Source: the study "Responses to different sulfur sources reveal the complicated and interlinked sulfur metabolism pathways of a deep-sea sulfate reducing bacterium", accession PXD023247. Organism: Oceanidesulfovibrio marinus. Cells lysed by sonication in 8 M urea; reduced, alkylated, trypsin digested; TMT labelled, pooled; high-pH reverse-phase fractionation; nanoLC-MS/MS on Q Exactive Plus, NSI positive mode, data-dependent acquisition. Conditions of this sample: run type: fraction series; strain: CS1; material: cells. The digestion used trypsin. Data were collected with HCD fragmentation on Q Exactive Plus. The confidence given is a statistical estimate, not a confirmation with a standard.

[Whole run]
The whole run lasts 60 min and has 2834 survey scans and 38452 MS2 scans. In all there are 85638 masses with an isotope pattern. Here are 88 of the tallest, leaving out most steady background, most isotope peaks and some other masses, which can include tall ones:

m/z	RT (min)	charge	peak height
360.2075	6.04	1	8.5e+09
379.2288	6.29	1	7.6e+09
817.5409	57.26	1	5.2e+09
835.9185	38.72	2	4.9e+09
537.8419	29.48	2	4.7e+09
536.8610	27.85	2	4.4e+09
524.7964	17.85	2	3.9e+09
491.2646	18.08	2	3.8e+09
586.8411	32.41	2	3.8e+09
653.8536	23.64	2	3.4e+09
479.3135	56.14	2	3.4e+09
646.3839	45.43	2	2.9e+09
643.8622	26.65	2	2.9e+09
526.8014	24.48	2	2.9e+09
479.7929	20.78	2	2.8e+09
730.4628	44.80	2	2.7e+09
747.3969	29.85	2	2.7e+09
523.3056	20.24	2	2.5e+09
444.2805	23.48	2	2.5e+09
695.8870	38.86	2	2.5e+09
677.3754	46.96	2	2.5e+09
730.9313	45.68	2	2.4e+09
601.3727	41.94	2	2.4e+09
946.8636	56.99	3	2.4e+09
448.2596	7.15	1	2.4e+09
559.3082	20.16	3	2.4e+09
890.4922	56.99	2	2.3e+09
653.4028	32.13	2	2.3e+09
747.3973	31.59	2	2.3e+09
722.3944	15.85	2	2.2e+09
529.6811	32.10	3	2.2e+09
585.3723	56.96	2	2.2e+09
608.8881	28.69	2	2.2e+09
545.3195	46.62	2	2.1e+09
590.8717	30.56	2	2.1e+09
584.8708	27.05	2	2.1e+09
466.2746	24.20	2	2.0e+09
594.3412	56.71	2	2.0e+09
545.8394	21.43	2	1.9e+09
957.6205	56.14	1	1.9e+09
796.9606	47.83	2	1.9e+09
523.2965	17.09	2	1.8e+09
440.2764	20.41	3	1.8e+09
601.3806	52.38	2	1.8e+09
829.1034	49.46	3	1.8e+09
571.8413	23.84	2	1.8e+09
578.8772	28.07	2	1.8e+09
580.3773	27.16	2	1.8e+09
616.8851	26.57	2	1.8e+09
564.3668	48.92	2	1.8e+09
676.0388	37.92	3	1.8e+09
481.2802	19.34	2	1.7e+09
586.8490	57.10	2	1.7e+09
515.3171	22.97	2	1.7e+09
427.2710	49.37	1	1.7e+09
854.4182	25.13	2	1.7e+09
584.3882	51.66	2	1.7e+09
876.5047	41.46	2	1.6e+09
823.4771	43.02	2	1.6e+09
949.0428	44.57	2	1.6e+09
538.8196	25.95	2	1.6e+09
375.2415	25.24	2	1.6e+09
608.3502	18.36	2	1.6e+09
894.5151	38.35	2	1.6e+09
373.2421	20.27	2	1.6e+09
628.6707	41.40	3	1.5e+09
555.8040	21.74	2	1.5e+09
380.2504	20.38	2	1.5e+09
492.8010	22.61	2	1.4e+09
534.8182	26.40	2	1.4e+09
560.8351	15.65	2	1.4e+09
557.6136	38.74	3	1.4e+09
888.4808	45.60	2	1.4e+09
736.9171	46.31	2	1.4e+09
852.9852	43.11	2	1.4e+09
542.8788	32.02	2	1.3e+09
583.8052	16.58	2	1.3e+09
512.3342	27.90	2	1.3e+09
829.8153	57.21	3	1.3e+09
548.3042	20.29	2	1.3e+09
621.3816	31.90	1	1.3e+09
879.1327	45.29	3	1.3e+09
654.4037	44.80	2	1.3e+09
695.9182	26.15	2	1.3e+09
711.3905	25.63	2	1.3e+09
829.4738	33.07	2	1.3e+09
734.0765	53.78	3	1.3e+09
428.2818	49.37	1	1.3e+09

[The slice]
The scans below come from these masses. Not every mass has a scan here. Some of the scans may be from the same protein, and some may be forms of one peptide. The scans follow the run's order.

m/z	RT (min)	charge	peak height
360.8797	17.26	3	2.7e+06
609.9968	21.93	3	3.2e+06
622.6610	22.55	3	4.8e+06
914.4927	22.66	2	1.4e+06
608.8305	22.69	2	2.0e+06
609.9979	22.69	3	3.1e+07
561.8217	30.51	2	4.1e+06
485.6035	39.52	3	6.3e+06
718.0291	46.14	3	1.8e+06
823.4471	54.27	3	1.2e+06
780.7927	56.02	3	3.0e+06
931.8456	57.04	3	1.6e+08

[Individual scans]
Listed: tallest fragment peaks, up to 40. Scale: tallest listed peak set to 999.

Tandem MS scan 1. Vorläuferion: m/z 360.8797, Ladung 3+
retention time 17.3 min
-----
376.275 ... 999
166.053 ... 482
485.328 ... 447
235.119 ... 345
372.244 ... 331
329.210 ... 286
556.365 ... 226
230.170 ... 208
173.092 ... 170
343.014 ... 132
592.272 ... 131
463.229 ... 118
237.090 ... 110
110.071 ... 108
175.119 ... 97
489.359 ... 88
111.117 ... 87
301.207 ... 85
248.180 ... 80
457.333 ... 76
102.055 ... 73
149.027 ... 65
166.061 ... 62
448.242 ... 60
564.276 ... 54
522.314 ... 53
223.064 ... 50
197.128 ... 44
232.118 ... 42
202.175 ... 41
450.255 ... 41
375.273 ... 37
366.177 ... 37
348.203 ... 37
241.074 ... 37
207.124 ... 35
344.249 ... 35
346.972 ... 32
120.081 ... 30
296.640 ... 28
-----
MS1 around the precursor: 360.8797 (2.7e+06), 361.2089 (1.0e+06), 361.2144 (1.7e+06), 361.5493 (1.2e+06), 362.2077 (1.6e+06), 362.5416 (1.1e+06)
Suggested sequence: PHLDELK[+229.1629] 0.98
Source protein: 4Fe-4S dicluster domain-containing protein (DQK91_21730, A0A6P1ZAH7)
Annotated peaks: 376.275 -> y1 | 489.359 -> y2 | 235.119 -> b2 | 348.203 -> b3 | 463.229 -> b4 | 232.118 -> b4^2 | 592.272 -> b5 | 296.640 -> b5^2 | 207.124 -> a2 | 564.276 -> a5 | 366.177 -> internal HLD | 102.055 -> immonium E | 110.071 -> immonium H | 230.170 -> cleaved tag

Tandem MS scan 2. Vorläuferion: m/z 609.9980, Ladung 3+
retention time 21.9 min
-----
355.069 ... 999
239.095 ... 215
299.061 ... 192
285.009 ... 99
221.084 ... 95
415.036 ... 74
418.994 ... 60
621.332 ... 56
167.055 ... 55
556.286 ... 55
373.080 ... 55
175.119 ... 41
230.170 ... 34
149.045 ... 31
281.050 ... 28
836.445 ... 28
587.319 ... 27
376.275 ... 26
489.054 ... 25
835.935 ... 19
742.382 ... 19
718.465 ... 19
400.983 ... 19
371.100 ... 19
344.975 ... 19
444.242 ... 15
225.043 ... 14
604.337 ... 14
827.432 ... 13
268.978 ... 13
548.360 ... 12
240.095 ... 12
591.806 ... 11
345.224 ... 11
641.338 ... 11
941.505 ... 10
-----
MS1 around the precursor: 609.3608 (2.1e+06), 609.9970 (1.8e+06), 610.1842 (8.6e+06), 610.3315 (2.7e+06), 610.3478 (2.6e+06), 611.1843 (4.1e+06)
Suggested sequence: [+229.1629]-LEN[+0.9840]GSRPQEIEVAR 0.75
Source protein: Uncharacterized protein (DQK91_18470, A0A6P1ZF89), if the peptide is right
Annotated peaks: 175.119 -> y1 | 345.224 -> y3 | 941.505 -> y8 | 587.319 -> b3 | 444.242 -> b6^2 | 742.382 -> b11^2 | 827.432 -> b13^2 | 230.170 -> cleaved tag

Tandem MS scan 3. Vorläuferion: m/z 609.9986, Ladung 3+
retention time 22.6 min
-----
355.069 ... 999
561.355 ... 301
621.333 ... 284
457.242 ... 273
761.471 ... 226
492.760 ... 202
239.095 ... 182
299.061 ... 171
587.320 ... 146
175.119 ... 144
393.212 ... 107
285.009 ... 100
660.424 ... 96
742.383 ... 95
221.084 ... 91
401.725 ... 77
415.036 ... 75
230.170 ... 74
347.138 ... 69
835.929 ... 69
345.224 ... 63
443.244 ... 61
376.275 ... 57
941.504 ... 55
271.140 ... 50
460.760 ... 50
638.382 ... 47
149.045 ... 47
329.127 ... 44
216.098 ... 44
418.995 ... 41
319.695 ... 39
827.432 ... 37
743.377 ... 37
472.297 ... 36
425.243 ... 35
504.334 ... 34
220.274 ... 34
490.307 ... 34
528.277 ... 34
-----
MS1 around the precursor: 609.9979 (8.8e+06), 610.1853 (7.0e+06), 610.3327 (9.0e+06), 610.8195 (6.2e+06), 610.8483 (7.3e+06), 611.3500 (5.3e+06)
Suggested sequence: [+229.1629]-LEN[+0.9840]GSRPQEIEVAR 0.99
Source protein: Uncharacterized protein (DQK91_18470, A0A6P1ZF89)
Annotated peaks: 175.119 -> y1 | 345.224 -> y3 | 941.504 -> y8 | 621.333 -> y11^2 | 472.297 -> b2 | 587.320 -> b3 | 742.383 -> b11^2 | 827.432 -> b13^2 | 457.242 -> y4-NH3 | 230.170 -> cleaved tag

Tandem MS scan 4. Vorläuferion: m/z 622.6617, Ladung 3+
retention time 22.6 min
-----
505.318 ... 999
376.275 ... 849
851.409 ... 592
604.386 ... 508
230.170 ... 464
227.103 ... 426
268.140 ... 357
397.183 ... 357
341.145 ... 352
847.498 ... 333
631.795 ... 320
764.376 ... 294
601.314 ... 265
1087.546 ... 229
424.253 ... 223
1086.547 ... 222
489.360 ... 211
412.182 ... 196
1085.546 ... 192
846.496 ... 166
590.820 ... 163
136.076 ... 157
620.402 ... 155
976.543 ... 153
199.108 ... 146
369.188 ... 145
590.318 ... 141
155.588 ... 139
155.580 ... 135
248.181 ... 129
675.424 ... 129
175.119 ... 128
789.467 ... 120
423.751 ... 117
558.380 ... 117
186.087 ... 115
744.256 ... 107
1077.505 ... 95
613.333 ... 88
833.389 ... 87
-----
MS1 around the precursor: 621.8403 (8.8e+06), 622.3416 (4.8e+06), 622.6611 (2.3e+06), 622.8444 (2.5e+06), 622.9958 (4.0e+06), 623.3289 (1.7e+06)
Suggested sequence: [+229.1629]-NQEYSPENAVEK[+229.1629] 0.99
Source protein: UDP-glucuronosyltransferase (E8L03_03305, A0ABX6NBP7)
Annotated peaks: 376.275 -> y1 | 505.318 -> y2 | 604.386 -> y3 | 675.424 -> y4 | 789.467 -> y5 | 601.314 -> b3 | 764.376 -> b4 | 851.409 -> b5 | 1077.505 -> b7 | 186.087 -> internal NA | 199.108 -> internal PE-CO | 227.103 -> internal PE | 341.145 -> internal PEN | 412.182 -> internal PENA | 136.076 -> immonium Y | 230.170 -> cleaved tag

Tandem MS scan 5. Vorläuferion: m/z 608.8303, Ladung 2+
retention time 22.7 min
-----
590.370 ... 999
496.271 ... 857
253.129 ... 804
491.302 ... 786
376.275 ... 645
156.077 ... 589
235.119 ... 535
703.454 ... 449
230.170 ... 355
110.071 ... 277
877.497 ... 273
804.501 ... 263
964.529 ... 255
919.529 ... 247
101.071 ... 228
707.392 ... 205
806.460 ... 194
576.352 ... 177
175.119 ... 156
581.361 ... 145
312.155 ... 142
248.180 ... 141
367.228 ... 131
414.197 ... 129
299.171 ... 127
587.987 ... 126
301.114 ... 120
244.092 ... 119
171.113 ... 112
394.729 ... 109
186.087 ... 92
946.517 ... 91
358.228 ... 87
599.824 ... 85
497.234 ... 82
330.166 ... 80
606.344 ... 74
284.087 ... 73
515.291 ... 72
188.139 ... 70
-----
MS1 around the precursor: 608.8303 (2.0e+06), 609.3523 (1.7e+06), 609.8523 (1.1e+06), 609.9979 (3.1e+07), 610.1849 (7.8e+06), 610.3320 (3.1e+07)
Suggested sequence: [+229.1629]-QTFTVASPH 0.99
Source protein: VOC domain-containing protein (E8L03_17185, A0ABX6NIS8)
Annotated peaks: 156.077 -> y1 | 253.129 -> y2 | 358.228 -> b1 | 606.344 -> b3 | 707.392 -> b4 | 806.460 -> b5 | 877.497 -> b6 | 964.529 -> b7 | 235.119 -> y2-H2O | 946.517 -> b7-H2O | 599.824 -> prec-H2O^2 | 101.071 -> immonium Q | 110.071 -> immonium H | 230.170 -> cleaved tag

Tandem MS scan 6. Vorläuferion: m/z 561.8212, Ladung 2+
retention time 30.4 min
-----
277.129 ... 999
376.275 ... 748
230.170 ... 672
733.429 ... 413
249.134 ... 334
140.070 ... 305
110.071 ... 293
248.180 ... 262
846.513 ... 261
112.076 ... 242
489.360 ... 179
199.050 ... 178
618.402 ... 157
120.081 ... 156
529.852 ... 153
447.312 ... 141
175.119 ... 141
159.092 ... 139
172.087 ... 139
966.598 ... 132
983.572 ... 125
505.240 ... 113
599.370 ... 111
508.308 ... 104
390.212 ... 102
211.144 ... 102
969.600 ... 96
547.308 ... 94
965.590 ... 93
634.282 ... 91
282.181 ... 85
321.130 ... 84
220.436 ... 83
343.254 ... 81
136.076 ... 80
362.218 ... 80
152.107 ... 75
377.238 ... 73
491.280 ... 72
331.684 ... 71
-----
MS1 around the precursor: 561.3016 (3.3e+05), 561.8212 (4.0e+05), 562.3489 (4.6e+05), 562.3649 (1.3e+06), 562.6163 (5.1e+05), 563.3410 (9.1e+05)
Against scan 1, the neutral mass is about 42.01 Da heavier. Shared peaks include that scan's y1 and y2. Moved by the same mass: scan 1's b2 to 277.129, b3 to 390.212, b4 to 505.240, b5 to 634.282.
Suggested sequence: [+42.0106]-PHLDELK[+229.1629] 0.99
Source protein: 4Fe-4S dicluster domain-containing protein (DQK91_21730, A0A6P1ZAH7)
Annotated peaks: 376.275 -> y1 | 489.360 -> y2 | 618.402 -> y3 | 733.429 -> y4 | 846.513 -> y5 | 983.572 -> y6 | 140.070 -> b1 | 277.129 -> b2 | 390.212 -> b3 | 505.240 -> b4 | 634.282 -> b5 | 112.076 -> a1 | 249.134 -> a2 | 362.218 -> a3 | 110.071 -> immonium H | 230.170 -> cleaved tag

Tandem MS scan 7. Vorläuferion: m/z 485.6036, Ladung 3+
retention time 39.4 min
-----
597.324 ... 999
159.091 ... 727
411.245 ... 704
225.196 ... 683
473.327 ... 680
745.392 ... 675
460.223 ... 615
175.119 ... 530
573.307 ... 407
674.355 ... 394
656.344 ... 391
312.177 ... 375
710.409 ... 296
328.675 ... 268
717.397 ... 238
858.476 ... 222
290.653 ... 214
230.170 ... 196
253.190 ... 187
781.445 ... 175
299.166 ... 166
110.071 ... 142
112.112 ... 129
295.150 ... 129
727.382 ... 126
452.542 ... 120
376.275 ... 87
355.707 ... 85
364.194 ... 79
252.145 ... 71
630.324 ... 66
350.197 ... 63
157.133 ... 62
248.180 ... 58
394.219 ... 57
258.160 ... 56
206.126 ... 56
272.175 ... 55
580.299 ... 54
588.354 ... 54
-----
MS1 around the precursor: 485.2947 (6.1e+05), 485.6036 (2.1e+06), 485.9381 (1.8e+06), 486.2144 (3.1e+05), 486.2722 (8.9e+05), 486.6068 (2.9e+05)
Suggested sequence: [+229.1629]-DDLTALWVHR 0.99
Source protein: Fused response regulator/phosphatase (E8L03_07805, A0ABX6NE20)
Annotated peaks: 175.119 -> y1 | 312.177 -> y2 | 411.245 -> y3 | 206.126 -> y3^2 | 597.324 -> y4 | 299.166 -> y4^2 | 710.409 -> y5 | 355.707 -> y5^2 | 781.445 -> y6 | 460.223 -> b2 | 573.307 -> b3 | 674.355 -> b4 | 745.392 -> b5 | 858.476 -> b6 | 295.150 -> y2-NH3 | 394.219 -> y3-NH3 | 580.299 -> y4-NH3 | 290.653 -> y4-NH3^2 | 656.344 -> b4-H2O | 727.382 -> b5-H2O | 717.397 -> a5 | 110.071 -> immonium H | 159.091 -> immonium W | 230.170 -> cleaved tag

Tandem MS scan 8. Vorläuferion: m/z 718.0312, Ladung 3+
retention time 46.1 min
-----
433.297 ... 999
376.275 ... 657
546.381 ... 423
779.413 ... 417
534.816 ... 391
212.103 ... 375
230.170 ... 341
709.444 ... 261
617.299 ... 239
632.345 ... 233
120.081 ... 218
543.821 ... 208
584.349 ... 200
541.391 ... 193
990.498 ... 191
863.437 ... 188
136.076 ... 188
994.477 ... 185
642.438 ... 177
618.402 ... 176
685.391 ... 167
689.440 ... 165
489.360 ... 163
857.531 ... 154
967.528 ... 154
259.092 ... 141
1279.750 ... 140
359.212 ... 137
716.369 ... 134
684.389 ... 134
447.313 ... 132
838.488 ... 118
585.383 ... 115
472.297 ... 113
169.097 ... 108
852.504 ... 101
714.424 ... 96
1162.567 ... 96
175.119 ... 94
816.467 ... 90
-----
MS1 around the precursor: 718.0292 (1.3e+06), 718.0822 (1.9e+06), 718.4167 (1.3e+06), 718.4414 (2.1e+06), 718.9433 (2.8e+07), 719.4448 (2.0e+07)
Suggested sequence: [+229.1629]-ETTAFPNPAMFVGEQQR 0.99
Source protein: Dolichyl-diphosphooligosaccharide--protein glycosyltransferase (E8L03_05200, A0ABX6NDE4)
Annotated peaks: 175.119 -> y1 | 617.299 -> y5 | 716.369 -> y6 | 863.437 -> y7 | 994.477 -> y8 | 1162.567 -> y10 | 359.212 -> b1 | 632.345 -> b4 | 779.413 -> b5 | 120.081 -> immonium F | 230.170 -> cleaved tag
Apparently also in the isolation window: [+229.1629]-VIVTSQQTVEEYIGK[+229.1629] [z=3] - 376.275 -> y1 | 433.297 -> y2 | 541.391 -> b3 | 546.381 -> y3 | 642.438 -> b4 | 709.444 -> y4 | 838.488 -> y5 | 857.531 -> b6 | 967.528 -> y6

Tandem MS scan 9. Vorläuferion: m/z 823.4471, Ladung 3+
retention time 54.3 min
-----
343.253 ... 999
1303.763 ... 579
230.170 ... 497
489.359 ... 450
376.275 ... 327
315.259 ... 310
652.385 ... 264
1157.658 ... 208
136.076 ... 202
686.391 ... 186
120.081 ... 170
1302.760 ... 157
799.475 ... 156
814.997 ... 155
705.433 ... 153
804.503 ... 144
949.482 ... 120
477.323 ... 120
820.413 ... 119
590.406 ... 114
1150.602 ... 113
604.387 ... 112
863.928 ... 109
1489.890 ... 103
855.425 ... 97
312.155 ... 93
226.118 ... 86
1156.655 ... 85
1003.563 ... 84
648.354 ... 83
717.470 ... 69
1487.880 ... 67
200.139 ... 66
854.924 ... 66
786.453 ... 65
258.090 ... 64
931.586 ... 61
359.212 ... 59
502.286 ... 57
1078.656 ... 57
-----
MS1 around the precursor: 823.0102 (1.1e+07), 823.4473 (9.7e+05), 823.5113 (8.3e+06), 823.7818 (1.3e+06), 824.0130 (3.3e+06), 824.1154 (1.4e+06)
Suggested sequence: [+229.1629]-EDLVIFGM[+15.9949]PC[+57.0215]TGVVDLTK[+229.1629] 0.99
Source protein: 4Fe-4S dicluster domain-containing protein (DQK91_21730, A0A6P1ZAH7)
Annotated peaks: 376.275 -> y1 | 477.323 -> y2 | 590.406 -> y3 | 705.433 -> y4 | 804.503 -> y5 | 359.212 -> b1 | 686.391 -> b4 | 799.475 -> b5 | 1003.563 -> b7 | 1150.602 -> b8 | 120.081 -> immonium F | 230.170 -> cleaved tag
Apparently also in the isolation window: [+229.1629]-LPQFNVIDLK[+229.1629] [z=2] - 489.359 -> y2 | 604.387 -> y3 | 717.470 -> y4 | 1156.655 -> b8 | 1302.760 -> y9

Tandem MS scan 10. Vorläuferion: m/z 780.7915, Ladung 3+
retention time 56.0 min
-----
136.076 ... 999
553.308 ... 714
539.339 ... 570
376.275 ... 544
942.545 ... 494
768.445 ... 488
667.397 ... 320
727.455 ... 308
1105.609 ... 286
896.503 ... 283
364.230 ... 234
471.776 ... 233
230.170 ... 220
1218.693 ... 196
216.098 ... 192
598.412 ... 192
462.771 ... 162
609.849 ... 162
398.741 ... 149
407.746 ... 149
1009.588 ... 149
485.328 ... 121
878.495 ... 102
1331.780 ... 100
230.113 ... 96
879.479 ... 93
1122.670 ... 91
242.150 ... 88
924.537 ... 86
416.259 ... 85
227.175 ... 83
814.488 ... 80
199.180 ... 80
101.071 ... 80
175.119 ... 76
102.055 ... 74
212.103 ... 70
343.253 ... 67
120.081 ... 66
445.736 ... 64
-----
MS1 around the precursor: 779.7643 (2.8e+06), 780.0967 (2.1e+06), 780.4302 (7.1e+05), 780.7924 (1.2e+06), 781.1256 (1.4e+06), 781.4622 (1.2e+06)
Suggested sequence: [+229.1629]-LAALESQYLLLQTQYK[+229.1629] 0.99
Source protein: Uncharacterized protein (DQK91_18470, A0A6P1ZF89)
Annotated peaks: 376.275 -> y1 | 539.339 -> y2 | 667.397 -> y3 | 768.445 -> y4 | 896.503 -> y5 | 1009.588 -> y6 | 1122.670 -> y7 | 343.253 -> b1 | 485.328 -> b3 | 598.412 -> b4 | 727.455 -> b5 | 814.488 -> b6 | 942.545 -> b7 | 1105.609 -> b8 | 1218.693 -> b9 | 1331.780 -> b10 | 878.495 -> y5-H2O | 879.479 -> y5-NH3 | 924.537 -> b7-H2O | 199.180 -> internal LL-CO | 212.103 -> internal QT-H2O | 216.098 -> internal SQ | 227.175 -> internal LL | 230.113 -> internal QT | 242.150 -> internal LQ | 101.071 -> immonium Q | 102.055 -> immonium E | 136.076 -> immonium Y | 230.170 -> cleaved tag

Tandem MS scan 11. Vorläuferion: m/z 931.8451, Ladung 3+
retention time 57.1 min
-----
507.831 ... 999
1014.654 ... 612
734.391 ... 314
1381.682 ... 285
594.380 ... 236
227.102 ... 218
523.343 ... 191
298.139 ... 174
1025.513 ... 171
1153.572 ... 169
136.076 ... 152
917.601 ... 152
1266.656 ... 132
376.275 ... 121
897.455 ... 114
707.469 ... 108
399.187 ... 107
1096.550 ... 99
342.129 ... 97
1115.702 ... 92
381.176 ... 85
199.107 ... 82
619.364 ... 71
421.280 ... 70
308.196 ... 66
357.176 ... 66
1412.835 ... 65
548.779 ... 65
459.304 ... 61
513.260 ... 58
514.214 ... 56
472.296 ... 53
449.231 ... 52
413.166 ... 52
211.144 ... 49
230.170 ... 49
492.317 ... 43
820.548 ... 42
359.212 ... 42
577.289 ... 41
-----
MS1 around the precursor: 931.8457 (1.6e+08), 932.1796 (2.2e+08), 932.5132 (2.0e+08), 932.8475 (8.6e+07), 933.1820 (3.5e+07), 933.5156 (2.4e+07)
Suggested sequence: [+229.1629]-ELFDYQAGIDPEATPPLLAFK[+229.1629] 0.99
Source protein: 4Fe-4S dicluster domain-containing protein (DQK91_21730, A0A6P1ZAH7)
Annotated peaks: 376.275 -> y1 | 523.343 -> y2 | 594.380 -> y3 | 707.469 -> y4 | 820.548 -> y5 | 917.601 -> y6 | 459.304 -> y6^2 | 1014.654 -> y7 | 507.831 -> y7^2 | 1115.702 -> y8 | 1412.835 -> y11 | 359.212 -> b1 | 472.296 -> b2 | 619.364 -> b3 | 734.391 -> b4 | 897.455 -> b5 | 1025.513 -> b6 | 1096.550 -> b7 | 1153.572 -> b8 | 1266.656 -> b9 | 1381.682 -> b10 | 199.107 -> internal TP | 211.144 -> internal PL | 227.102 -> internal PE | 298.139 -> internal PEA | 308.196 -> internal PPL | 342.129 -> internal DPE | 357.176 -> internal AGID | 399.187 -> internal PEAT | 413.166 -> internal DPEA | 421.280 -> internal PPLL | 492.317 -> internal PPLLA | 136.076 -> immonium Y | 230.170 -> cleaved tag

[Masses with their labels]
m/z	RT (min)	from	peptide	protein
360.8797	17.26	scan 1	PHLDELK[+229.1629]	4Fe-4S dicluster domain-containing protein (A0A6P1ZAH7)
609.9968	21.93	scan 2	[+229.1629]-LEN[+0.9840]GSRPQEIEVAR (uncertain)	Uncharacterized protein (A0A6P1ZF89), if the peptide is right
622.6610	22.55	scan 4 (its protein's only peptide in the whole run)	[+229.1629]-NQEYSPENAVEK[+229.1629]	UDP-glucuronosyltransferase (A0ABX6NBP7) (rests on one peptide)
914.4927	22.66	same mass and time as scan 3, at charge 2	[+229.1629]-LEN[+0.9840]GSRPQEIEVAR	Uncharacterized protein (A0A6P1ZF89)
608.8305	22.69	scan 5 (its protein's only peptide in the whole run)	[+229.1629]-QTFTVASPH	VOC domain-containing protein (A0ABX6NIS8) (rests on one peptide)
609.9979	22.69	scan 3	[+229.1629]-LEN[+0.9840]GSRPQEIEVAR	Uncharacterized protein (A0A6P1ZF89)
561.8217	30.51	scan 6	[+42.0106]-PHLDELK[+229.1629]	4Fe-4S dicluster domain-containing protein (A0A6P1ZAH7)
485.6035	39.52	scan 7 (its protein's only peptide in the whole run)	[+229.1629]-DDLTALWVHR	Fused response regulator/phosphatase (A0ABX6NE20) (rests on one peptide)
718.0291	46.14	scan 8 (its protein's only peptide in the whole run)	[+229.1629]-ETTAFPNPAMFVGEQQR	Dolichyl-diphosphooligosaccharide--protein glycosyltransferase (A0ABX6NDE4) (rests on one peptide)
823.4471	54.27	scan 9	[+229.1629]-EDLVIFGM[+15.9949]PC[+57.0215]TGVVDLTK[+229.1629]	4Fe-4S dicluster domain-containing protein (A0A6P1ZAH7)
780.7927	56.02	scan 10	[+229.1629]-LAALESQYLLLQTQYK[+229.1629]	Uncharacterized protein (A0A6P1ZF89)
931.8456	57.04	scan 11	[+229.1629]-ELFDYQAGIDPEATPPLLAFK[+229.1629]	4Fe-4S dicluster domain-containing protein (A0A6P1ZAH7)

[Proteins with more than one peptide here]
- Scans 1, 6, 9 and 11: 3 peptides of 4Fe-4S dicluster domain-containing protein (DQK91_21730, A0A6P1ZAH7). These scans cover residues 2-8, 93-110 and 288-308 of its 319 residues.
- Scans 3 and 10: 2 peptides of Uncharacterized protein (DQK91_18470, A0A6P1ZF89). These scans cover residues 101-114 and 188-203 of its 396 residues. Scan 2 may belong here too.